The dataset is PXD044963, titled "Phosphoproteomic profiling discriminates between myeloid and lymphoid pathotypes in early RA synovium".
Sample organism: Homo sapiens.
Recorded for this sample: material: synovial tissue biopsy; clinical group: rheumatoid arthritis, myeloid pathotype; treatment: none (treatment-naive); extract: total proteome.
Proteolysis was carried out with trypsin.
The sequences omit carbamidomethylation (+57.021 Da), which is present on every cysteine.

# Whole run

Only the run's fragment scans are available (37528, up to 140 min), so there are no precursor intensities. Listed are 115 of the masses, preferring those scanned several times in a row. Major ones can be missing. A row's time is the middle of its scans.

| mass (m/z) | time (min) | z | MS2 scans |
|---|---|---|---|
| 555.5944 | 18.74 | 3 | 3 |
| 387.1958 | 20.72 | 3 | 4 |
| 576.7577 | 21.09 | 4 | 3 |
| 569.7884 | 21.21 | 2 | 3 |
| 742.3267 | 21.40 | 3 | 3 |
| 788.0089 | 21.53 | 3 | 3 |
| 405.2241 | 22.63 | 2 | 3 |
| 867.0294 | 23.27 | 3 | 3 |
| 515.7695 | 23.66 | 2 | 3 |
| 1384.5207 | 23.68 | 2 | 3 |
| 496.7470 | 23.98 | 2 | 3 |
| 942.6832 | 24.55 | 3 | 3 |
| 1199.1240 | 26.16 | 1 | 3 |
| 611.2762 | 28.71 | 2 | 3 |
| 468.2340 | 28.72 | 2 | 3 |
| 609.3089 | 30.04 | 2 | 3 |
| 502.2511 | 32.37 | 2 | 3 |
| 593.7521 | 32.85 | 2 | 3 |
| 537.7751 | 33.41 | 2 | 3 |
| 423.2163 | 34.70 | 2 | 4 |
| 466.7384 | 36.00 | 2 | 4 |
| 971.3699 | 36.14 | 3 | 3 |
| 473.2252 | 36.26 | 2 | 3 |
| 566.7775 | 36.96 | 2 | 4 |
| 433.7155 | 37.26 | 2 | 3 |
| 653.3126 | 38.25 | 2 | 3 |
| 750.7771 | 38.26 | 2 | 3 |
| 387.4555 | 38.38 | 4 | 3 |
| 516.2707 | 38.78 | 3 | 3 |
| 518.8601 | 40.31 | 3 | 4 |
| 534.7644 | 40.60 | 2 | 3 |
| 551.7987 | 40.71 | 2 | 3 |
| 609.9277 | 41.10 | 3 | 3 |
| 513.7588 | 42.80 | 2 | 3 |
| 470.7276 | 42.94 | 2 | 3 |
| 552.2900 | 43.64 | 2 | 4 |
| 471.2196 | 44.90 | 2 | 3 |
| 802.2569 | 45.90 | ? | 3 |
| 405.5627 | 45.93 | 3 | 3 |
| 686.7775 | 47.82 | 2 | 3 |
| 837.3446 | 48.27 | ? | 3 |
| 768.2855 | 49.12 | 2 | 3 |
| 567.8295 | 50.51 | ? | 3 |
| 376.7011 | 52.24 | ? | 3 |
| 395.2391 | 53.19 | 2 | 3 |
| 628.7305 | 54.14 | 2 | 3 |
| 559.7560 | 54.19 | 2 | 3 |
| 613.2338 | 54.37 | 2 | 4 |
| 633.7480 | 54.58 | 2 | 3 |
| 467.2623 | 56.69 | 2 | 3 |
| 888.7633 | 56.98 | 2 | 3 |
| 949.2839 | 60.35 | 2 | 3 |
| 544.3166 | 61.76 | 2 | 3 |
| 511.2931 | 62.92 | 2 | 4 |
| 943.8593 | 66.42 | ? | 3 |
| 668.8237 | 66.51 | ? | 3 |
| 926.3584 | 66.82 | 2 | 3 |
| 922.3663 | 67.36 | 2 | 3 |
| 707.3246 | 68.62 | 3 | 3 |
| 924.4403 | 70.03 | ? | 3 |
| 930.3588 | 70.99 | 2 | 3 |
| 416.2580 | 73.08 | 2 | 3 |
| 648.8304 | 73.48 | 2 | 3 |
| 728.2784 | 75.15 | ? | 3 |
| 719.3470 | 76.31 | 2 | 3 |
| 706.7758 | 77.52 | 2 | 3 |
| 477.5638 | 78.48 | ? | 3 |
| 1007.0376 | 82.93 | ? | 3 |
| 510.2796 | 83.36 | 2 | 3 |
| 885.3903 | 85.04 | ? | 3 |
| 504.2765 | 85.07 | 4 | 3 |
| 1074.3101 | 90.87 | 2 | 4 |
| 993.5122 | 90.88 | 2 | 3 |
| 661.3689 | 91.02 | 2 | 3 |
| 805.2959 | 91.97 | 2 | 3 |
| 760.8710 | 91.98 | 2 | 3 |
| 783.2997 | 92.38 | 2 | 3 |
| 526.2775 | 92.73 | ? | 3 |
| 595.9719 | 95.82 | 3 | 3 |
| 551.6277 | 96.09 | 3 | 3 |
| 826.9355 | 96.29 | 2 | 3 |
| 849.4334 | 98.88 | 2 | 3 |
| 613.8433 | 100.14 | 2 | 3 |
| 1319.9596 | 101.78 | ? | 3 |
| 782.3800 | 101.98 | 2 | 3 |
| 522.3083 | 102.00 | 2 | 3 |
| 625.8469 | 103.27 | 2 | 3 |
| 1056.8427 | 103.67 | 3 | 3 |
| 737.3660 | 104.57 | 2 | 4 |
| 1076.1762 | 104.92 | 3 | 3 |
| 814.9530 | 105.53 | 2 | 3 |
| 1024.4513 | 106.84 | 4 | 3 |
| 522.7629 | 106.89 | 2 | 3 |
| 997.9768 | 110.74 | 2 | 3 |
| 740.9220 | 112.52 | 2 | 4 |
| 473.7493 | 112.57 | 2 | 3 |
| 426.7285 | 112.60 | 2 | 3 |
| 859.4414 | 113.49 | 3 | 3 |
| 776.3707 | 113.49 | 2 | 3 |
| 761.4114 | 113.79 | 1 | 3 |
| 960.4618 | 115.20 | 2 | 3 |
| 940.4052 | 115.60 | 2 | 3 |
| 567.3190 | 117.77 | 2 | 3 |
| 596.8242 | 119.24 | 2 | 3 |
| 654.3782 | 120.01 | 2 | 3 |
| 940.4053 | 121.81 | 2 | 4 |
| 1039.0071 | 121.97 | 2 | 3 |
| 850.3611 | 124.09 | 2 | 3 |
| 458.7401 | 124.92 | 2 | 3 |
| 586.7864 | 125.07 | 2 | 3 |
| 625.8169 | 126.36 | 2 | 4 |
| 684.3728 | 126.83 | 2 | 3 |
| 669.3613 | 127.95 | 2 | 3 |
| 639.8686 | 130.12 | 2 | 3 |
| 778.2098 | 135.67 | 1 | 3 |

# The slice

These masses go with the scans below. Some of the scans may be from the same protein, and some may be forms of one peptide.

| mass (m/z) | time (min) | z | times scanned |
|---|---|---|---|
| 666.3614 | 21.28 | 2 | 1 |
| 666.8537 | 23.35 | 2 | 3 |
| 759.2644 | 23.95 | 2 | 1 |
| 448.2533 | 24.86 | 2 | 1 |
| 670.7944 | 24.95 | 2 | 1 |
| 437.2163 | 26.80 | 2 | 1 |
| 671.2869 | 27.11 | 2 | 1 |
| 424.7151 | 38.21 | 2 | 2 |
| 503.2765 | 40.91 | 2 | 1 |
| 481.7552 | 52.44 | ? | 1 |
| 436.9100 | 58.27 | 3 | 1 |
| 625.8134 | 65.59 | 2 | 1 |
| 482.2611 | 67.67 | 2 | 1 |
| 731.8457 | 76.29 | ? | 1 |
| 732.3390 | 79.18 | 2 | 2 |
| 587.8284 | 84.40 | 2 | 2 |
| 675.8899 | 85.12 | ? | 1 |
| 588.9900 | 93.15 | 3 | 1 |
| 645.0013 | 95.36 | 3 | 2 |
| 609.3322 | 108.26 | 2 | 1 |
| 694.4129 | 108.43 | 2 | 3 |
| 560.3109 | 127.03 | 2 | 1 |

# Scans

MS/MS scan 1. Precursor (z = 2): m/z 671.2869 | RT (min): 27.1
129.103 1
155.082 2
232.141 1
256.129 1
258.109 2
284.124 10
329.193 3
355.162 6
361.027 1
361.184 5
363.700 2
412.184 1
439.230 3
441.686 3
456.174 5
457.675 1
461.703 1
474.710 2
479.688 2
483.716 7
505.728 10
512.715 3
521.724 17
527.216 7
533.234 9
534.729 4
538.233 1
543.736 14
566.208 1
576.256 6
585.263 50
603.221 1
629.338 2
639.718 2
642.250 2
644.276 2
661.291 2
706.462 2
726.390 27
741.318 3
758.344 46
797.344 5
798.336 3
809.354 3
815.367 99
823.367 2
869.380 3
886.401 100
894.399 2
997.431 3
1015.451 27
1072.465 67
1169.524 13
Interpretation: GDPGEAGPQGDQ(deam)GR
Estimated probability: 99%
From: Collagen alpha-1(VI) chain (COL6A1, P12109)
Identified fragments:
129.103 1 unknown
155.082 2 internal PG
232.141 1 y2
256.129 1 unknown
258.109 2 internal GEA
284.124 10 internal PGE
329.193 3 unknown
355.162 6 internal PGEA
361.027 1 unknown
361.184 5 y3
363.700 2 unknown
412.184 1 internal PGEAG
439.230 3 unknown
441.686 3 unknown
456.174 5 b5
457.675 1 unknown
461.703 1 unknown
474.710 2 unknown
479.688 2 unknown
483.716 7 unknown
505.728 10 unknown
512.715 3 unknown
521.724 17 unknown
527.216 7 b6
533.234 9 y5
534.729 4 unknown
538.233 1 unknown
543.736 14 unknown
566.208 1 unknown
576.256 6 y12-H2O++
585.263 50 y12++
603.221 1 unknown
629.338 2 unknown
639.718 2 unknown
642.250 2 unknown
644.276 2 unknown
661.291 2 y6
706.462 2 unknown
726.390 27 unknown
741.318 3 y7-NH3
758.344 46 y7
797.344 5 y8-H2O
798.336 3 y8-NH3
809.354 3 b9
815.367 99 y8
823.367 2 unknown
869.380 3 y9-NH3
886.401 100 y9
894.399 2 unknown
997.431 3 y10-H2O
1015.451 27 y10
1072.465 67 y11
1169.524 13 y12

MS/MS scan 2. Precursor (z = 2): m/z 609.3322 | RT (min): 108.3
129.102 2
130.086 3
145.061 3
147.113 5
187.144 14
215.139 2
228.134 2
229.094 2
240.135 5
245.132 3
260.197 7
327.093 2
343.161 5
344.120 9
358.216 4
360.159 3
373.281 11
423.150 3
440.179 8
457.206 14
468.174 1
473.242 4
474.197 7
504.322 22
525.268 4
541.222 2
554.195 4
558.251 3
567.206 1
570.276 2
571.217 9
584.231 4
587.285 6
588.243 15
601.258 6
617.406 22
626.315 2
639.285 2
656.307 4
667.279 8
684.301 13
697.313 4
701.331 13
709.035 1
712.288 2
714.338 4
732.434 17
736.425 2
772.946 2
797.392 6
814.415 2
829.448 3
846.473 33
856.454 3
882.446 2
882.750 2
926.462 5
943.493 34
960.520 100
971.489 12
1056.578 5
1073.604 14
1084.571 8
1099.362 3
Interpretation: (carb)-TLNNDIMLIK
Estimated probability: 85%
From: Serine protease 1 (PRSS1, P00760, Bos taurus), a common contaminant
Identified fragments:
129.102 2 y1-H2O
130.086 3 y1-NH3
145.061 3 b1
147.113 5 y1
187.144 14 unknown
215.139 2 unknown
228.134 2 internal LN
229.094 2 internal NN
240.135 5 b2-H2O
245.132 3 internal IM
260.197 7 y2
327.093 2 unknown
343.161 5 internal NDI
344.120 9 internal NND
358.216 4 internal IML
360.159 3 internal DIM
373.281 11 y3
423.150 3 unknown
440.179 8 unknown
457.206 14 internal LNND
468.174 1 unknown
473.242 4 internal DIML
474.197 7 unknown
504.322 22 y4
525.268 4 unknown
541.222 2 unknown
554.195 4 unknown
558.251 3 unknown
567.206 1 unknown
570.276 2 unknown
571.217 9 unknown
584.231 4 b5-NH3
587.285 6 unknown
588.243 15 unknown
601.258 6 b5
617.406 22 y5
626.315 2 unknown
639.285 2 unknown
656.307 4 unknown
667.279 8 unknown
684.301 13 unknown
697.313 4 b6-NH3
701.331 13 unknown
709.035 1 unknown
712.288 2 unknown
714.338 4 b6
732.434 17 y6
736.425 2 unknown
772.946 2 unknown
797.392 6 unknown
814.415 2 unknown
829.448 3 y7-NH3
846.473 33 y7
856.454 3 unknown
882.446 2 unknown
882.750 2 unknown
926.462 5 unknown
943.493 34 y8-NH3
960.520 100 y8
971.489 12 unknown
1056.578 5 y9-NH3
1073.604 14 y9
1084.571 8 unknown
1099.362 3 unknown

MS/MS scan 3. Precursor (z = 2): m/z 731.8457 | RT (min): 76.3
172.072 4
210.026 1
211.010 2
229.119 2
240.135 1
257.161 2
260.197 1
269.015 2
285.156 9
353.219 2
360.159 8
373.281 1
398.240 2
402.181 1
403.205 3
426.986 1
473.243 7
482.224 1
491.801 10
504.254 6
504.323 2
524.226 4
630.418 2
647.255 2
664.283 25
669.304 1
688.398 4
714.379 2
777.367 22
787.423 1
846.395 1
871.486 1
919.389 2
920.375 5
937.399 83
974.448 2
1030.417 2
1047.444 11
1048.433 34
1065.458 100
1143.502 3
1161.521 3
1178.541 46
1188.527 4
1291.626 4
Interpretation: GNLLQCICTGNGR
Estimated probability: 99%
From: Fibronectin (FN1, P02751)
Identified fragments:
172.072 4 b2
210.026 1 unknown
211.010 2 unknown
229.119 2 unknown
240.135 1 unknown
257.161 2 a3
260.197 1 unknown
269.015 2 unknown
285.156 9 b3
353.219 2 unknown
360.159 8 unknown
373.281 1 unknown
398.240 2 b4
402.181 1 internal LQC
403.205 3 y4
426.986 1 unknown
473.243 7 unknown
482.224 1 unknown
491.801 10 unknown
504.254 6 y5
504.323 2 unknown
524.226 4 y9-H2O++
630.418 2 unknown
647.255 2 y6-NH3
664.283 25 y6
669.304 1 b6-NH3
688.398 4 unknown
714.379 2 unknown
777.367 22 y7
787.423 1 unknown
846.395 1 unknown
871.486 1 unknown
919.389 2 y8-H2O
920.375 5 y8-NH3
937.399 83 y8
974.448 2 unknown
1030.417 2 unknown
1047.444 11 y9-H2O
1048.433 34 y9-NH3
1065.458 100 y9
1143.502 3 unknown
1161.521 3 y10-NH3
1178.541 46 y10
1188.527 4 unknown
1291.626 4 y11

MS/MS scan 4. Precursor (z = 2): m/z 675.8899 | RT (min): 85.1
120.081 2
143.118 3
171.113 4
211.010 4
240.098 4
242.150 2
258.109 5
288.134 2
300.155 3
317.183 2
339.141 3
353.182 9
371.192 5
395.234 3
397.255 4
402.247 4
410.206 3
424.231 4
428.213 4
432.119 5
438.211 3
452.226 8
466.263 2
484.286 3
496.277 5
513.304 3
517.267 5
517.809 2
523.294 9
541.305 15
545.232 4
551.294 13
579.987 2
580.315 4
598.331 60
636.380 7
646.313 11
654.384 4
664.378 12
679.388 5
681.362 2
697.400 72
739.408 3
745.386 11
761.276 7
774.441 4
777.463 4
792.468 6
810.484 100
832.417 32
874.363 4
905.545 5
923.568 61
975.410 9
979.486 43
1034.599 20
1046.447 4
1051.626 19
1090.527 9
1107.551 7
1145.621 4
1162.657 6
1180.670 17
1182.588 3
Interpretation: GLEQLLVGGSHLK
Estimated probability: 99%
From: Collagen alpha-1(VI) chain (COL6A1, P12109)
Identified fragments:
120.081 2 unknown
143.118 3 a2
171.113 4 b2
211.010 4 unknown
240.098 4 internal EQ-H2O
242.150 2 internal QL
258.109 5 internal EQ
288.134 2 unknown
300.155 3 b3
317.183 2 unknown
339.141 3 internal GGSH
353.182 9 internal LEQ-H2O
371.192 5 internal LEQ
395.234 3 unknown
397.255 4 y3
402.247 4 unknown
410.206 3 b4-H2O
424.231 4 unknown
428.213 4 b4
432.119 5 unknown
438.211 3 unknown
452.226 8 unknown
466.263 2 unknown
484.286 3 y4
496.277 5 unknown
513.304 3 a5
517.267 5 unknown
517.809 2 y10-NH3++
523.294 9 b5-H2O
541.305 15 b5
545.232 4 unknown
551.294 13 unknown
579.987 2 unknown
580.315 4 y6-H2O
598.331 60 y6
636.380 7 unknown
646.313 11 unknown
654.384 4 b6
664.378 12 unknown
679.388 5 y7-H2O
681.362 2 unknown
697.400 72 y7
739.408 3 unknown
745.386 11 unknown
761.276 7 unknown
774.441 4 unknown
777.463 4 unknown
792.468 6 b8-H2O
810.484 100 unknown
832.417 32 unknown
874.363 4 unknown
905.545 5 unknown
923.568 61 y9
975.410 9 unknown
979.486 43 unknown
1034.599 20 y10-NH3
1046.447 4 unknown
1051.626 19 y10
1090.527 9 unknown
1107.551 7 unknown
1145.621 4 unknown
1162.657 6 y11-H2O
1180.670 17 y11
1182.588 3 unknown

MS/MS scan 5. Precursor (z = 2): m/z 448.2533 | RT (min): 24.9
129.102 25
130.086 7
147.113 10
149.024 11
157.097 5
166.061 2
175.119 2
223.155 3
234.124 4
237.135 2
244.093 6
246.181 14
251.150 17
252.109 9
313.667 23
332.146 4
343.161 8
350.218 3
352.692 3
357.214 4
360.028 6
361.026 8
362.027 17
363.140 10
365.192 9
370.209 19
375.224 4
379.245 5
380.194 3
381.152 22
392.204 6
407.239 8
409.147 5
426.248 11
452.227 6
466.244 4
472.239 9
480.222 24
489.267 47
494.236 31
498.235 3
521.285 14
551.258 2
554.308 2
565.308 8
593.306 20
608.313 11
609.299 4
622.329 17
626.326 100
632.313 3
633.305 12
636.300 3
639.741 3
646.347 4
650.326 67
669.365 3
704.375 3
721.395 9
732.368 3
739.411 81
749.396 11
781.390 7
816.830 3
Interpretation: GVLHNEVK
Estimated probability: 99%
From: Proteoglycan 4 (PRG4, Q92954)
Identified fragments:
129.102 25 a2
130.086 7 y1-NH3
147.113 10 y1
149.024 11 unknown
157.097 5 b2
166.061 2 unknown
175.119 2 unknown
223.155 3 internal LH-CO
234.124 4 unknown
237.135 2 unknown
244.093 6 internal NE
246.181 14 y2
251.150 17 internal LH
252.109 9 internal HN
313.667 23 y5++
332.146 4 unknown
343.161 8 internal NEV
350.218 3 internal VLH
352.692 3 unknown
357.214 4 y3-H2O
360.028 6 unknown
361.026 8 unknown
362.027 17 unknown
363.140 10 internal HNE-H2O
365.192 9 internal LHN
370.209 19 y6++
375.224 4 y3
379.245 5 a4
380.194 3 unknown
381.152 22 internal HNE
392.204 6 unknown
407.239 8 b4
409.147 5 unknown
426.248 11 unknown
452.227 6 unknown
466.244 4 unknown
472.239 9 y4-NH3
480.222 24 internal HNEV
489.267 47 y4
494.236 31 internal LHNE
498.235 3 unknown
521.285 14 b5
551.258 2 unknown
554.308 2 unknown
565.308 8 unknown
593.306 20 unknown
608.313 11 y5-H2O
609.299 4 y5-NH3
622.329 17 a6
626.326 100 y5
632.313 3 b6-H2O
633.305 12 b6-NH3
636.300 3 unknown
639.741 3 unknown
646.347 4 unknown
650.326 67 b6
669.365 3 unknown
704.375 3 unknown
721.395 9 y6-H2O
732.368 3 b7-NH3
739.411 81 y6
749.396 11 b7
781.390 7 unknown
816.830 3 unknown

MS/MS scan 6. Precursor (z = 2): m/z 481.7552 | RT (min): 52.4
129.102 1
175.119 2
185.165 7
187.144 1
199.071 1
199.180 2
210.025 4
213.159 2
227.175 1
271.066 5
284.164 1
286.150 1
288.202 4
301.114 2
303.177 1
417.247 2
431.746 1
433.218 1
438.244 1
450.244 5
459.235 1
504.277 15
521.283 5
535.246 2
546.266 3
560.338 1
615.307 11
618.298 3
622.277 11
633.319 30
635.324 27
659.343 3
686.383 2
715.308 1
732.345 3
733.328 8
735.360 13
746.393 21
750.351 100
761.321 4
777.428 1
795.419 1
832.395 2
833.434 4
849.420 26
Interpretation: LVDNAFQR
Estimated probability: 99%
From: Keratocan (KERA, O60938)
Identified fragments:
129.102 1 unknown
175.119 2 y1
185.165 7 a2
187.144 1 unknown
199.071 1 unknown
199.180 2 unknown
210.025 4 unknown
213.159 2 b2
227.175 1 unknown
271.066 5 unknown
284.164 1 unknown
286.150 1 y2-NH3
288.202 4 unknown
301.114 2 internal DNA
303.177 1 y2
417.247 2 unknown
431.746 1 unknown
433.218 1 y3-NH3
438.244 1 unknown
450.244 5 y3
459.235 1 unknown
504.277 15 unknown
521.283 5 y4
535.246 2 unknown
546.266 3 unknown
560.338 1 unknown
615.307 11 unknown
618.298 3 y5-NH3
622.277 11 unknown
633.319 30 unknown
635.324 27 y5
659.343 3 unknown
686.383 2 unknown
715.308 1 unknown
732.345 3 y6-H2O
733.328 8 y6-NH3
735.360 13 unknown
746.393 21 unknown
750.351 100 y6
761.321 4 unknown
777.428 1 unknown
795.419 1 unknown
832.395 2 y7-NH3
833.434 4 unknown
849.420 26 y7

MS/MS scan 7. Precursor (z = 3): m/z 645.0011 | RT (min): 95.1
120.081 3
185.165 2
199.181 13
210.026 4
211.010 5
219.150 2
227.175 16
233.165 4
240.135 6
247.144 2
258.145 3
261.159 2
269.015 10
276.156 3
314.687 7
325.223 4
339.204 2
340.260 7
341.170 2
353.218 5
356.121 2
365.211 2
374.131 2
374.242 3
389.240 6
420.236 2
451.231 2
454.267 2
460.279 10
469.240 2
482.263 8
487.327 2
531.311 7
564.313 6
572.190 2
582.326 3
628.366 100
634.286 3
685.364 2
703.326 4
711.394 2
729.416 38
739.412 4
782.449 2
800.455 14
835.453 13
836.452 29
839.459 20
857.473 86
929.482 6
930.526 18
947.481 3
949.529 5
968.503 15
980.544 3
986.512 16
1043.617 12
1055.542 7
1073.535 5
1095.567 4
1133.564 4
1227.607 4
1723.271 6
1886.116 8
Interpretation: LLLFSDGNSQ(deam)GATPAAIEK
Estimated probability: 99%
From: Collagen alpha-1(VI) chain (COL6A1, P12109)
Identified fragments:
120.081 3 immonium F
185.165 2 unknown
199.181 13 a2
210.026 4 unknown
211.010 5 unknown
219.150 2 unknown
227.175 16 b2
233.165 4 internal LF-CO
240.135 6 internal PAA
247.144 2 unknown
258.145 3 y2-H2O
261.159 2 internal LF
269.015 10 unknown
276.156 3 y2
314.687 7 y6++
325.223 4 unknown
339.204 2 unknown
340.260 7 b3
341.170 2 unknown
353.218 5 internal PAAI
356.121 2 unknown
365.211 2 y7++
374.131 2 internal SDGN
374.242 3 internal LLF
389.240 6 y3
420.236 2 y9-H2O++
451.231 2 unknown
454.267 2 unknown
460.279 10 y4
469.240 2 unknown
482.263 8 internal PAAIE
487.327 2 b4
531.311 7 y5
564.313 6 unknown
572.190 2 unknown
582.326 3 unknown
628.366 100 y6
634.286 3 unknown
685.364 2 unknown
703.326 4 unknown
711.394 2 y7-H2O
729.416 38 y7
739.412 4 unknown
782.449 2 y8-H2O
800.455 14 y8
835.453 13 unknown
836.452 29 unknown
839.459 20 y9-H2O
857.473 86 y9
929.482 6 b9-H2O
930.526 18 unknown
947.481 3 b9
949.529 5 unknown
968.503 15 y10-H2O
980.544 3 unknown
986.512 16 y10
1043.617 12 unknown
1055.542 7 y11-H2O
1073.535 5 y11
1095.567 4 unknown
1133.564 4 b11
1227.607 4 unknown
1723.271 6 unknown
1886.116 8 unknown

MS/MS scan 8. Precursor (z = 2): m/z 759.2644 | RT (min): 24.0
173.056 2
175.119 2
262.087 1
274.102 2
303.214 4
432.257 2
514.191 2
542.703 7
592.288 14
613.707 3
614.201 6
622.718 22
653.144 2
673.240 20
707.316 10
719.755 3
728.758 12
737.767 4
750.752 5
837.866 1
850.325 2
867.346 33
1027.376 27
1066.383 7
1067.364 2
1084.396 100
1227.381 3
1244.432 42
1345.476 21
Interpretation: (carb)-ETCGCCDCEKR
Estimated probability: 90%
From: Collagen alpha-2(VI) chain (COL6A2, P12110)
Identified fragments:
173.056 2 b1
175.119 2 y1
262.087 1 internal TC
274.102 2 b2
303.214 4 y2
432.257 2 y3
514.191 2 y7++
542.703 7 y8++
592.288 14 y4
613.707 3 y9-H2O++
614.201 6 y9-NH3++
622.718 22 y9++
653.144 2 unknown
673.240 20 y10++
707.316 10 y5
719.755 3 unknown
728.758 12 unknown
737.767 4 unknown
750.752 5 parent-NH3++
837.866 1 unknown
850.325 2 y6-NH3
867.346 33 y6
1027.376 27 y7
1066.383 7 y8-H2O
1067.364 2 y8-NH3
1084.396 100 y8
1227.381 3 unknown
1244.432 42 y9
1345.476 21 y10

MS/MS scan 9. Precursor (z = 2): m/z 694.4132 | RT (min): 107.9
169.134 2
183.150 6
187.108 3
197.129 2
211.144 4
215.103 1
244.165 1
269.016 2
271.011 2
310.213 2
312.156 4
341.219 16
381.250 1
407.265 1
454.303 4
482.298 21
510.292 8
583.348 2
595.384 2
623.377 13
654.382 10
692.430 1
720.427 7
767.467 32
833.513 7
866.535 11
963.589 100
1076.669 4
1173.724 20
Interpretation: N(deam)VPLPVIAELPPK
Estimated probability: 98%
From: Immunoglobulin heavy constant mu (IGHM, P01871) (or a close relative)
Identified fragments:
169.134 2 internal VP-CO
183.150 6 internal PL-CO
187.108 3 a2
197.129 2 internal VP
211.144 4 internal PL
215.103 1 b2
244.165 1 y2
269.016 2 unknown
271.011 2 unknown
310.213 2 internal VPL
312.156 4 b3
341.219 16 y3
381.250 1 internal PVIA
407.265 1 internal VPLP
454.303 4 y4
482.298 21 y9++
510.292 8 internal PVIAE
583.348 2 y5
595.384 2 unknown
623.377 13 internal PVIAEL
654.382 10 y6
692.430 1 unknown
720.427 7 unknown
767.467 32 y7
833.513 7 unknown
866.535 11 y8
963.589 100 y9
1076.669 4 y10
1173.724 20 y11

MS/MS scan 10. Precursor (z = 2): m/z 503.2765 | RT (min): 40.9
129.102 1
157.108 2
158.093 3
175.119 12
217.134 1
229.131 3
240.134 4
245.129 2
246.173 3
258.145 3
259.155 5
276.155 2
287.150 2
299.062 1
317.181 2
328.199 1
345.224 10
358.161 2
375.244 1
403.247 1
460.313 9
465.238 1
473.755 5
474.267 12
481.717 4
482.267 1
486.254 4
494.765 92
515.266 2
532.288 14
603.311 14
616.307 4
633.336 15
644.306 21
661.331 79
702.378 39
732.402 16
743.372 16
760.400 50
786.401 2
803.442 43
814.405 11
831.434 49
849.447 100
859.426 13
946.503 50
Interpretation: RFVEQ(deam)VAR
Estimated probability: 99%
From: Collagen alpha-2(VI) chain (COL6A2, P12110)
Identified fragments:
129.102 1 unknown
157.108 2 y1-H2O
158.093 3 y1-NH3
175.119 12 y1
217.134 1 unknown
229.131 3 y2-NH3
240.134 4 unknown
245.129 2 unknown
246.173 3 unknown
258.145 3 unknown
259.155 5 unknown
276.155 2 unknown
287.150 2 b2-NH3
299.062 1 unknown
317.181 2 unknown
328.199 1 y3-NH3
345.224 10 y3
358.161 2 internal VEQ(deam)
375.244 1 unknown
403.247 1 b3
460.313 9 unknown
465.238 1 unknown
473.755 5 unknown
474.267 12 y4
481.717 4 unknown
482.267 1 unknown
486.254 4 unknown
494.765 92 parent-NH3++
515.266 2 b4-NH3
532.288 14 b4
603.311 14 y5
616.307 4 unknown
633.336 15 a5
644.306 21 b5-NH3
661.331 79 b5
702.378 39 y6
732.402 16 a6
743.372 16 b6-NH3
760.400 50 b6
786.401 2 unknown
803.442 43 a7
814.405 11 b7-NH3
831.434 49 b7
849.447 100 y7
859.426 13 unknown
946.503 50 unknown

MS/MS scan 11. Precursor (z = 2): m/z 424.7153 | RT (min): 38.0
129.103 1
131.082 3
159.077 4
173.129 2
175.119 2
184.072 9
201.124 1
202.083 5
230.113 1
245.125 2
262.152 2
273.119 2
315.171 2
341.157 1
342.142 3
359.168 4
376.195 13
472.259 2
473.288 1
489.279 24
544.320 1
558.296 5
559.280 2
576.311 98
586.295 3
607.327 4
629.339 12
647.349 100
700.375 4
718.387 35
Interpretation: (carb)-SAASLNSR
Estimated probability: 85%
From: Serine protease 1 (PRSS1, P00760, Bos taurus), a common contaminant
Identified fragments:
129.103 1 unknown
131.082 3 internal AS-CO
159.077 4 internal AS
173.129 2 internal SL-CO
175.119 2 y1
184.072 9 b2-H2O
201.124 1 internal SL
202.083 5 b2
230.113 1 internal AAS
245.125 2 a3
262.152 2 y2
273.119 2 b3
315.171 2 y6-H2O++
341.157 1 unknown
342.142 3 b4-H2O
359.168 4 y3-NH3
376.195 13 y3
472.259 2 unknown
473.288 1 unknown
489.279 24 y4
544.320 1 unknown
558.296 5 y5-H2O
559.280 2 y5-NH3
576.311 98 y5
586.295 3 unknown
607.327 4 unknown
629.339 12 y6-H2O
647.349 100 y6
700.375 4 y7-H2O
718.387 35 y7

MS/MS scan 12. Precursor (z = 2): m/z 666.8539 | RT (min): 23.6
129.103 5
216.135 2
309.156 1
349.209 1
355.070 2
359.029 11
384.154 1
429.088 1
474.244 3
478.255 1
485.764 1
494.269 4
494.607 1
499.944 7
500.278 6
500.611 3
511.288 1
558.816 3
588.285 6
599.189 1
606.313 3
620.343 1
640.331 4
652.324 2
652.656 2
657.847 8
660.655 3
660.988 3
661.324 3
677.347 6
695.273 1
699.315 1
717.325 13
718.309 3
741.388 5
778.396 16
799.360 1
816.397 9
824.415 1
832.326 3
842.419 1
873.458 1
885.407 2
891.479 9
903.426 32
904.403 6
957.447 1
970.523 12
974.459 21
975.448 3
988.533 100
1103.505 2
Interpretation: ESKPLTAQQ(deam)TTK
Estimated probability: 90%
Competing matches: ESKPLTAQ(deam)QTTK - 10%
From: Fibronectin (FN1, P02751)
Identified fragments (first sequence):
129.103 5 y1-H2O
216.135 2 internal SK
309.156 1 unknown
349.209 1 y3
355.070 2 unknown
359.029 11 unknown
384.154 1 unknown
429.088 1 unknown
474.244 3 unknown
478.255 1 y4
485.764 1 y9-H2O++
494.269 4 unknown
494.607 1 unknown
499.944 7 unknown
500.278 6 unknown
500.611 3 unknown
511.288 1 internal PLTAQ
558.816 3 y10++
588.285 6 unknown
599.189 1 unknown
606.313 3 y5
620.343 1 unknown
640.331 4 internal PLTAQQ(deam)
652.324 2 unknown
652.656 2 unknown
657.847 8 parent-H2O++
660.655 3 unknown
660.988 3 unknown
661.324 3 unknown
677.347 6 y6
695.273 1 unknown
699.315 1 unknown
717.325 13 unknown
718.309 3 unknown
741.388 5 unknown
778.396 16 y7
799.360 1 unknown
816.397 9 unknown
824.415 1 unknown
832.326 3 unknown
842.419 1 unknown
873.458 1 unknown
885.407 2 unknown
891.479 9 y8
903.426 32 unknown
904.403 6 unknown
957.447 1 unknown
970.523 12 y9-H2O
974.459 21 unknown
975.448 3 unknown
988.533 100 y9
1103.505 2 unknown

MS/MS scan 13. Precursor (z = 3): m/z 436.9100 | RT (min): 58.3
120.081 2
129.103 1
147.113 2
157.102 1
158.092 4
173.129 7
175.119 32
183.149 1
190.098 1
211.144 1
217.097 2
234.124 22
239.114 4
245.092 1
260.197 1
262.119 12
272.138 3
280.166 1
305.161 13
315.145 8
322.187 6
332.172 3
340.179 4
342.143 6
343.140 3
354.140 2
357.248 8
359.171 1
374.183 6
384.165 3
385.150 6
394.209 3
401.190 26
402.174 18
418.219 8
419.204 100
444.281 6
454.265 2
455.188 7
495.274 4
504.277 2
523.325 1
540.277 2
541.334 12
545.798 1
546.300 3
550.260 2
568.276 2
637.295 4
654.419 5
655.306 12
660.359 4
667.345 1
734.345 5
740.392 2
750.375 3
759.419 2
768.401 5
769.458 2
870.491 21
Interpretation: TVTHTDLPSPLK
Estimated probability: 99%
From: Immunoglobulin heavy constant mu (IGHM, P01871) (or a close relative)
Identified fragments:
120.081 2 unknown
129.103 1 y1-H2O
147.113 2 y1
157.102 1 unknown
158.092 4 unknown
173.129 7 a2
175.119 32 unknown
183.149 1 unknown
190.098 1 unknown
211.144 1 unknown
217.097 2 unknown
234.124 22 unknown
239.114 4 unknown
245.092 1 unknown
260.197 1 y2
262.119 12 unknown
272.138 3 unknown
280.166 1 unknown
305.161 13 unknown
315.145 8 unknown
322.187 6 unknown
332.172 3 unknown
340.179 4 unknown
342.143 6 unknown
343.140 3 unknown
354.140 2 internal HTD
357.248 8 y3
359.171 1 unknown
374.183 6 unknown
384.165 3 unknown
385.150 6 unknown
394.209 3 unknown
401.190 26 unknown
402.174 18 unknown
418.219 8 unknown
419.204 100 unknown
444.281 6 y4
454.265 2 unknown
455.188 7 internal THTD
495.274 4 y9-H2O++
504.277 2 y9++
523.325 1 y5-H2O
540.277 2 b5
541.334 12 y5
545.798 1 y10-H2O++
546.300 3 unknown
550.260 2 unknown
568.276 2 unknown
637.295 4 b6-H2O
654.419 5 y6
655.306 12 b6
660.359 4 unknown
667.345 1 unknown
734.345 5 unknown
740.392 2 unknown
750.375 3 b7-H2O
759.419 2 unknown
768.401 5 unknown
769.458 2 unknown
870.491 21 y8

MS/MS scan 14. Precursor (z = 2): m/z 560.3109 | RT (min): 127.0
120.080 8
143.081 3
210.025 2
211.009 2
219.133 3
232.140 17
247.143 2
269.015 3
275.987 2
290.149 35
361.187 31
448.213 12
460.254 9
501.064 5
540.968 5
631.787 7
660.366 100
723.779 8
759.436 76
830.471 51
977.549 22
Interpretation: (carb)-VFAVVITDGR
Estimated probability: 80%
From: Collagen alpha-2(VI) chain (COL6A2, P12110), if the peptide is right
Identified fragments:
120.080 8 immonium F
143.081 3 b1
210.025 2 unknown
211.009 2 unknown
219.133 3 unknown
232.140 17 y2
247.143 2 unknown
269.015 3 unknown
275.987 2 unknown
290.149 35 b2
361.187 31 b3
448.213 12 y4
460.254 9 b4
501.064 5 unknown
540.968 5 unknown
631.787 7 unknown
660.366 100 y6
723.779 8 unknown
759.436 76 y7
830.471 51 y8
977.549 22 y9

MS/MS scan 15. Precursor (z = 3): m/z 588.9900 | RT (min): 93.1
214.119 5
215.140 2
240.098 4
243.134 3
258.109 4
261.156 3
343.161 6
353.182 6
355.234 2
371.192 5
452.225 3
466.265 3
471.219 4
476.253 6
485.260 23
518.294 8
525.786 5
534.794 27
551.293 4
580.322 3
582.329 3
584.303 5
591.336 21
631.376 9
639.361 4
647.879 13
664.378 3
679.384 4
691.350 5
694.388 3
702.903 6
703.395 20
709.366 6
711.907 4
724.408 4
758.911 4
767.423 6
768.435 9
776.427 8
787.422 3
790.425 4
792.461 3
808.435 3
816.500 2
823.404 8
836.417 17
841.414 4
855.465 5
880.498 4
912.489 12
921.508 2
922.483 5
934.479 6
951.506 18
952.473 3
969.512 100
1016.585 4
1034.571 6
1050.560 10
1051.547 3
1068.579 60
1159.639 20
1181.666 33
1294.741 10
Interpretation: (carb)-GLEQLLVGGSHLKENK
Estimated probability: 80%
From: Collagen alpha-1(VI) chain (COL6A1, P12109), if the peptide is right
Identified fragments:
214.119 5 b2
215.140 2 internal LE-CO
240.098 4 internal EQ-H2O
243.134 3 internal LE
258.109 4 internal EQ
261.156 3 y2
343.161 6 b3
353.182 6 internal LEQ-H2O
355.234 2 internal QLL
371.192 5 internal LEQ
452.225 3 unknown
466.265 3 unknown
471.219 4 b4
476.253 6 y9-H2O++
485.260 23 y9++
518.294 8 y4
525.786 5 y10-H2O++
534.794 27 y10++
551.293 4 unknown
580.322 3 unknown
582.329 3 y11-H2O++
584.303 5 b5
591.336 21 y11++
631.376 9 y5
639.361 4 y12-NH3++
647.879 13 y12++
664.378 3 unknown
679.384 4 b6-H2O
691.350 5 unknown
694.388 3 unknown
702.903 6 y13-H2O++
703.395 20 y13-NH3++
709.366 6 unknown
711.907 4 y13++
724.408 4 unknown
758.911 4 unknown
767.423 6 y14-H2O++
768.435 9 y6
776.427 8 y14++
787.422 3 unknown
790.425 4 unknown
792.461 3 unknown
808.435 3 unknown
816.500 2 unknown
823.404 8 unknown
836.417 17 unknown
841.414 4 unknown
855.465 5 y7
880.498 4 unknown
912.489 12 y8
921.508 2 unknown
922.483 5 unknown
934.479 6 unknown
951.506 18 y9-H2O
952.473 3 unknown
969.512 100 y9
1016.585 4 unknown
1034.571 6 unknown
1050.560 10 y10-H2O
1051.547 3 y10-NH3
1068.579 60 y10
1159.639 20 unknown
1181.666 33 y11
1294.741 10 y12

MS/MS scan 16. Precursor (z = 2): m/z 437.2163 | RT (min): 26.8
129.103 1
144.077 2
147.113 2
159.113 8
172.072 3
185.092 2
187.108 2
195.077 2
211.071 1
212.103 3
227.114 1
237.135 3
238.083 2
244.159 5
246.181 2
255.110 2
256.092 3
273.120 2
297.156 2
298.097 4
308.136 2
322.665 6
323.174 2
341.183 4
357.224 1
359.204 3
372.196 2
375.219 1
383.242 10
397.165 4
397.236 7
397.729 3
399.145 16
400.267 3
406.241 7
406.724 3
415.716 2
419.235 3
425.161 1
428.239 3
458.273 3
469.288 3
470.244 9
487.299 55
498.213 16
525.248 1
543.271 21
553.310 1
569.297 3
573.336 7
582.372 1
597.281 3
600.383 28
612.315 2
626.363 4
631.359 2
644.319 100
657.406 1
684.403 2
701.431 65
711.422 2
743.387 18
Interpretation: (carb)-SVTCHVK
Estimated probability: 90%
From: Immunoglobulin alpha-2 heavy chain (P0DOX2) (or a close relative)
Identified fragments:
129.103 1 y1-H2O
144.077 2 unknown
147.113 2 y1
159.113 8 unknown
172.072 3 unknown
185.092 2 unknown
187.108 2 unknown
195.077 2 unknown
211.071 1 unknown
212.103 3 b2-H2O
227.114 1 unknown
237.135 3 unknown
238.083 2 unknown
244.159 5 unknown
246.181 2 y2
255.110 2 unknown
256.092 3 unknown
273.120 2 unknown
297.156 2 unknown
298.097 4 unknown
308.136 2 unknown
322.665 6 y5++
323.174 2 unknown
341.183 4 unknown
357.224 1 unknown
359.204 3 unknown
372.196 2 y6++
375.219 1 unknown
383.242 10 y3
397.165 4 internal CHV
397.236 7 unknown
397.729 3 unknown
399.145 16 internal TCH
400.267 3 unknown
406.241 7 unknown
406.724 3 unknown
415.716 2 unknown
419.235 3 unknown
425.161 1 unknown
428.239 3 unknown
458.273 3 unknown
469.288 3 unknown
470.244 9 unknown
487.299 55 unknown
498.213 16 internal VTCH
525.248 1 unknown
543.271 21 y4
553.310 1 unknown
569.297 3 unknown
573.336 7 unknown
582.372 1 unknown
597.281 3 unknown
600.383 28 unknown
612.315 2 unknown
626.363 4 unknown
631.359 2 unknown
644.319 100 y5
657.406 1 unknown
684.403 2 unknown
701.431 65 unknown
711.422 2 unknown
743.387 18 y6

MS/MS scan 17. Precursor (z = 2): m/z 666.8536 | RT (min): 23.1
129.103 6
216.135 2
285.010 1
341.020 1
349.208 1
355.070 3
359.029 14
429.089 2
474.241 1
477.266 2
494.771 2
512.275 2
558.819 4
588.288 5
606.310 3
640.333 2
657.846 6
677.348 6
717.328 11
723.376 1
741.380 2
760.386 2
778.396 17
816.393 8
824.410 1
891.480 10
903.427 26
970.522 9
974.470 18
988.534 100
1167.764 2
The same precursor as scan 12. A modification may sit on another residue here, which would move the fragments between the two sites. Shared peaks include scan 12's y3, y5, y6, y7, y8, y9 and y10++.
Interpretation: ESKPLTAQ(deam)QTTK
Estimated probability: 90%
Competing matches: ESKPLTAQQ(deam)TTK - 5%
From: Fibronectin (FN1, P02751)
Identified fragments (first sequence):
129.103 6 y1-H2O
216.135 2 internal SK
285.010 1 unknown
341.020 1 unknown
349.208 1 y3
355.070 3 unknown
359.029 14 unknown
429.089 2 unknown
474.241 1 unknown
477.266 2 y4
494.771 2 y9++
512.275 2 internal PLTAQ(deam)
558.819 4 y10++
588.288 5 unknown
606.310 3 y5
640.333 2 internal PLTAQ(deam)Q
657.846 6 parent-H2O++
677.348 6 y6
717.328 11 unknown
723.376 1 unknown
741.380 2 unknown
760.386 2 y7-H2O
778.396 17 y7
816.393 8 unknown
824.410 1 unknown
891.480 10 y8
903.427 26 unknown
970.522 9 y9-H2O
974.470 18 unknown
988.534 100 y9
1167.764 2 unknown

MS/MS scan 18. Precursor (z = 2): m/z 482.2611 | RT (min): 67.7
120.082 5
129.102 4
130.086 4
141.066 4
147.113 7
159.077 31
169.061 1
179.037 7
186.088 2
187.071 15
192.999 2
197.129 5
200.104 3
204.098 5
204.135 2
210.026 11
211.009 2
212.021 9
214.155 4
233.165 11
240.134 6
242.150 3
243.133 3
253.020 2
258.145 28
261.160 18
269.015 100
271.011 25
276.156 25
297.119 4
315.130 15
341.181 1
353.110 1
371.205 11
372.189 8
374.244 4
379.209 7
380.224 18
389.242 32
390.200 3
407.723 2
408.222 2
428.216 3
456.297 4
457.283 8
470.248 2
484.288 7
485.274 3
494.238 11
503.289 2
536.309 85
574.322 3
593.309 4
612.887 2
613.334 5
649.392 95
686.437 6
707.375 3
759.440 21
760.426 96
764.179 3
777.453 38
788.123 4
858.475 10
Interpretation: DAQIFIQ(deam)K
Estimated probability: 50%
Competing matches: DAQLFIQ(deam)K - 50%
From: Catalase (CAT, P04040)
Identified fragments (first sequence):
120.082 5 immonium F
129.102 4 y1-H2O
130.086 4 y1-NH3
141.066 4 unknown
147.113 7 y1
159.077 31 a2
169.061 1 b2-H2O
179.037 7 unknown
186.088 2 unknown
187.071 15 b2
192.999 2 unknown
197.129 5 unknown
200.104 3 internal AQ
204.098 5 unknown
204.135 2 unknown
210.026 11 unknown
211.009 2 unknown
212.021 9 unknown
214.155 4 internal QI-CO
233.165 11 internal IF-CO
240.134 6 unknown
242.150 3 internal QI
243.133 3 internal IQ(deam)
253.020 2 unknown
258.145 28 y2-H2O
261.160 18 internal IF
269.015 100 unknown
271.011 25 unknown
276.156 25 y2
297.119 4 b3-H2O
315.130 15 b3
341.181 1 unknown
353.110 1 unknown
371.205 11 unknown
372.189 8 unknown
374.244 4 internal IFI
379.209 7 unknown
380.224 18 unknown
389.242 32 y3
390.200 3 internal FIQ(deam)
407.723 2 unknown
408.222 2 unknown
428.216 3 b4
456.297 4 unknown
457.283 8 unknown
470.248 2 unknown
484.288 7 unknown
485.274 3 unknown
494.238 11 unknown
503.289 2 internal IFIQ(deam)
536.309 85 y4
574.322 3 unknown
593.309 4 unknown
612.887 2 unknown
613.334 5 unknown
649.392 95 y5
686.437 6 unknown
707.375 3 unknown
759.440 21 unknown
760.426 96 y6-NH3
764.179 3 unknown
777.453 38 y6
788.123 4 unknown
858.475 10 unknown

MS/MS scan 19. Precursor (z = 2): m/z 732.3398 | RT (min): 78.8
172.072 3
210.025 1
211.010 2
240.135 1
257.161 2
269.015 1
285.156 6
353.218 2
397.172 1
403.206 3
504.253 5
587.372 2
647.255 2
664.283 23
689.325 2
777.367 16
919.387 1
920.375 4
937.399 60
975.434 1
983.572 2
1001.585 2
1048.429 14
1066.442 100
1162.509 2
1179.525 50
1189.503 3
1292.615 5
Relative to scan 3, this peptide measures about 0.99 Da heavier. Shared peaks include that scan's b2, b3, y4, y5, y6, y7 and y8. Shifted by that mass: that scan's y9 to 1066.442, y10 to 1179.525, y11 to 1292.615.
Interpretation: GNLLQ(deam)CICTGNGR
Estimated probability: 99%
From: Fibronectin (FN1, P02751)
Identified fragments:
172.072 3 b2
210.025 1 unknown
211.010 2 unknown
240.135 1 unknown
257.161 2 a3
269.015 1 unknown
285.156 6 b3
353.218 2 unknown
397.172 1 unknown
403.206 3 y4
504.253 5 y5
587.372 2 unknown
647.255 2 y6-NH3
664.283 23 y6
689.325 2 unknown
777.367 16 y7
919.387 1 y8-H2O
920.375 4 y8-NH3
937.399 60 y8
975.434 1 unknown
983.572 2 unknown
1001.585 2 unknown
1048.429 14 y9-H2O
1066.442 100 y9
1162.509 2 y10-NH3
1179.525 50 y10
1189.503 3 unknown
1292.615 5 y11

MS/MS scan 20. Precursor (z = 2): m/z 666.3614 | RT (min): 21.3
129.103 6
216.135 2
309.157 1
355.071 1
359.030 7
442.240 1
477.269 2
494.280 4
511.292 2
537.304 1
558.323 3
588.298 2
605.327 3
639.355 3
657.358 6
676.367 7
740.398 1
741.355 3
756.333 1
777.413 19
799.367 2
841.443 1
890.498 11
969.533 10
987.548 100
Against scan 17, this peptide measures about 0.98 Da lighter. The peaks in common include that scan's y4. Shifted by that mass: that scan's y5 to 605.327, y6 to 676.367, y7 to 777.413, y8 to 890.498, y9 to 987.548.
Interpretation: ESKPLTAQQTTK
Estimated probability: 99%
From: Fibronectin (FN1, P02751)
Identified fragments:
129.103 6 y1-H2O
216.135 2 internal SK
309.157 1 unknown
355.071 1 unknown
359.030 7 unknown
442.240 1 unknown
477.269 2 y4
494.280 4 y9++
511.292 2 internal PLTAQ
537.304 1 b5-H2O
558.323 3 y10++
588.298 2 y5-NH3
605.327 3 y5
639.355 3 unknown
657.358 6 parent-H2O++
676.367 7 y6
740.398 1 unknown
741.355 3 unknown
756.333 1 unknown
777.413 19 y7
799.367 2 unknown
841.443 1 unknown
890.498 11 y8
969.533 10 y9-H2O
987.548 100 y9

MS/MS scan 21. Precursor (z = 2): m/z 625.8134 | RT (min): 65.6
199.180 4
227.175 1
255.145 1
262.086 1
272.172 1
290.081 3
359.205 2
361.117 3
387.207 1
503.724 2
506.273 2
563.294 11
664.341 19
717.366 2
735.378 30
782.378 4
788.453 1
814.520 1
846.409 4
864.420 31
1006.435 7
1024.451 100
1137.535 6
Interpretation: LICQ(deam)ATGFSPR
Estimated probability: 99%
From: Immunoglobulin heavy constant mu (IGHM, P01871) (or a close relative)
Identified fragments:
199.180 4 a2
227.175 1 b2
255.145 1 y2-NH3
262.086 1 internal CQ(deam)-CO
272.172 1 y2
290.081 3 internal CQ(deam)
359.205 2 y3
361.117 3 internal CQ(deam)A
387.207 1 b3
503.724 2 y9-H2O++
506.273 2 y4
563.294 11 y5
664.341 19 y6
717.366 2 y7-H2O
735.378 30 y7
782.378 4 unknown
788.453 1 unknown
814.520 1 unknown
846.409 4 y8-H2O
864.420 31 y8
1006.435 7 y9-H2O
1024.451 100 y9
1137.535 6 y10

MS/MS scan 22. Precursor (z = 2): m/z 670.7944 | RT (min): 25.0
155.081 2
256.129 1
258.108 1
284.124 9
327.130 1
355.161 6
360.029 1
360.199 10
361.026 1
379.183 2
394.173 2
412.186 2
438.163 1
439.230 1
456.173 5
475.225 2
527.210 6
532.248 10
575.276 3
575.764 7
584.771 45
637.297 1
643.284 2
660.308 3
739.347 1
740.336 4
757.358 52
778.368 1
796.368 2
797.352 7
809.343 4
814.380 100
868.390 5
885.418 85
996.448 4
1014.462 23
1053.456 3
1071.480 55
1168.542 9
Against scan 1, this peptide measures about 0.98 Da lighter. The peaks in common include scan 1's b5, b6 and b9. Moved by the same mass: that scan's y3 to 360.199, y5 to 532.248, y6 to 660.308, y7 to 757.358, y8 to 814.380.
Interpretation: GDPGEAGPQGDQGR
Estimated probability: 99%
From: Collagen alpha-1(VI) chain (COL6A1, P12109)
Identified fragments:
155.081 2 internal PG
256.129 1 unknown
258.108 1 internal GEA
284.124 9 internal PGE
327.130 1 b4
355.161 6 internal PGEA
360.029 1 unknown
360.199 10 y3
361.026 1 unknown
379.183 2 y7++
394.173 2 unknown
412.186 2 internal PGEAG
438.163 1 b5-H2O
439.230 1 unknown
456.173 5 b5
475.225 2 y4
527.210 6 b6
532.248 10 y5
575.276 3 unknown
575.764 7 y12-H2O++
584.771 45 y12++
637.297 1 unknown
643.284 2 y6-NH3
660.308 3 y6
739.347 1 y7-H2O
740.336 4 y7-NH3
757.358 52 y7
778.368 1 unknown
796.368 2 y8-H2O
797.352 7 y8-NH3
809.343 4 b9
814.380 100 y8
868.390 5 y9-NH3
885.418 85 y9
996.448 4 y10-H2O
1014.462 23 y10
1053.456 3 unknown
1071.480 55 y11
1168.542 9 y12

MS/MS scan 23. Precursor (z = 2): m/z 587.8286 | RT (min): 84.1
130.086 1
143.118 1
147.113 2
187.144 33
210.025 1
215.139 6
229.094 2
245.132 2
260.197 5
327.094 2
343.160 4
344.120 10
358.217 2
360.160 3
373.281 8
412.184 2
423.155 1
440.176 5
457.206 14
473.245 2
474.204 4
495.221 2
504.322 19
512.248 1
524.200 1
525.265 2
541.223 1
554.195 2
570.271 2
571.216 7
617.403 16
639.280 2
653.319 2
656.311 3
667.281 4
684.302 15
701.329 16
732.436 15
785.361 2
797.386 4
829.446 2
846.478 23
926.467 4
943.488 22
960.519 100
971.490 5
Compared with scan 2, the neutral mass is about 43.01 Da lighter. Shared peaks include scan 2's y1, y2, y3, y4, y5, y6, y7 and y8.
Interpretation: TLNNDIMLIK
Estimated probability: 99%
From: Serine protease 1 (PRSS1, P00760, Bos taurus), a common contaminant
Identified fragments:
130.086 1 y1-NH3
143.118 1 unknown
147.113 2 y1
187.144 33 a2
210.025 1 unknown
215.139 6 b2
229.094 2 internal NN
245.132 2 internal IM
260.197 5 y2
327.094 2 unknown
343.160 4 internal NDI
344.120 10 internal NND
358.217 2 internal IML
360.160 3 internal DIM
373.281 8 y3
412.184 2 unknown
423.155 1 unknown
440.176 5 unknown
457.206 14 internal LNND
473.245 2 internal DIML
474.204 4 internal NDIM
495.221 2 unknown
504.322 19 y4
512.248 1 unknown
524.200 1 unknown
525.265 2 unknown
541.223 1 b5-NH3
554.195 2 unknown
570.271 2 unknown
571.216 7 unknown
617.403 16 y5
639.280 2 unknown
653.319 2 b6-H2O
656.311 3 unknown
667.281 4 unknown
684.302 15 unknown
701.329 16 unknown
732.436 15 y6
785.361 2 unknown
797.386 4 unknown
829.446 2 y7-NH3
846.478 23 y7
926.467 4 unknown
943.488 22 y8-NH3
960.519 100 y8
971.490 5 unknown

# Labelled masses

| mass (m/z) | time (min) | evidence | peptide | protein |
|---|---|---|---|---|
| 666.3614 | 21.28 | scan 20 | ESKPLTAQQTTK | FN1 |
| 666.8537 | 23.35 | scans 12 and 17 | ESKPLTAQ(deam)QTTK (site uncertain) | FN1 |
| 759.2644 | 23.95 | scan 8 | (carb)-ETCGCCDCEKR | COL6A2 |
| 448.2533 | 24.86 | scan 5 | GVLHNEVK | PRG4 |
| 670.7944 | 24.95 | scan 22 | GDPGEAGPQGDQGR | COL6A1 |
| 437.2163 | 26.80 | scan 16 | (carb)-SVTCHVK | Immunoglobulin alpha-2 heavy chain (P0DOX2) (or a close relative) |
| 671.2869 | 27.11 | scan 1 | GDPGEAGPQGDQ(deam)GR | COL6A1 |
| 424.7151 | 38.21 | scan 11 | (carb)-SAASLNSR | PRSS1 of Bos taurus, a contaminant |
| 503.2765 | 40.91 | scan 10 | RFVEQ(deam)VAR | COL6A2 |
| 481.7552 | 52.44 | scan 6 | LVDNAFQR | KERA |
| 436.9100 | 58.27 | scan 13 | TVTHTDLPSPLK | IGHM (or a close relative) |
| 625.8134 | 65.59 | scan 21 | LICQ(deam)ATGFSPR | IGHM (or a close relative) |
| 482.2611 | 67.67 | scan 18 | DAQIFIQ(deam)K (I or L uncertain) | CAT |
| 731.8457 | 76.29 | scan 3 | GNLLQCICTGNGR | FN1 |
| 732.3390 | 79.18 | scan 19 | GNLLQ(deam)CICTGNGR | FN1 |
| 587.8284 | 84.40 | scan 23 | TLNNDIMLIK | PRSS1 of Bos taurus, a contaminant |
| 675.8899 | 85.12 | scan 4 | GLEQLLVGGSHLK | COL6A1 |
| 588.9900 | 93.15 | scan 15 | (carb)-GLEQLLVGGSHLKENK (uncertain) | COL6A1, if the peptide is right |
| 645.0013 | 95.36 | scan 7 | LLLFSDGNSQ(deam)GATPAAIEK | COL6A1 |
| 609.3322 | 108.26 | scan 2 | (carb)-TLNNDIMLIK | PRSS1 of Bos taurus, a contaminant |
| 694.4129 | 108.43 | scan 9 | N(deam)VPLPVIAELPPK | IGHM (or a close relative) |
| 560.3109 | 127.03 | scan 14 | (carb)-VFAVVITDGR (uncertain) | COL6A2, if the peptide is right |

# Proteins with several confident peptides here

- Scans 1, 4, 7 and 22: 3 peptides of Collagen alpha-1(VI) chain (COL6A1, P12109). These scans cover residues 136-148, 443-456 and 939-957 of its 1028 residues. Scan 15 may belong here too.
- Scans 2, 11 and 23: 2 peptides of Serine protease 1 (PRSS1, P00760, Bos taurus), a common contaminant. These scans cover residues 103-112 and 115-122 of its 246 residues.
- Scans 3, 12, 17, 19 and 20: 2 peptides of Fibronectin (FN1, P02751). These scans cover residues 253-265 and 985-996 of its 2477 residues.
- Scans 8 and 10: 2 peptides of Collagen alpha-2(VI) chain (COL6A2, P12110). These scans cover residues 600-610 and 854-861 of its 1019 residues. Scan 14 may belong here too.
- Scans 9, 13 and 21: 3 peptides of Immunoglobulin heavy constant mu (IGHM, P01871). These scans cover residues 100-112, 132-142 and 304-315 of its 474 residues. Each could also come from a close relative.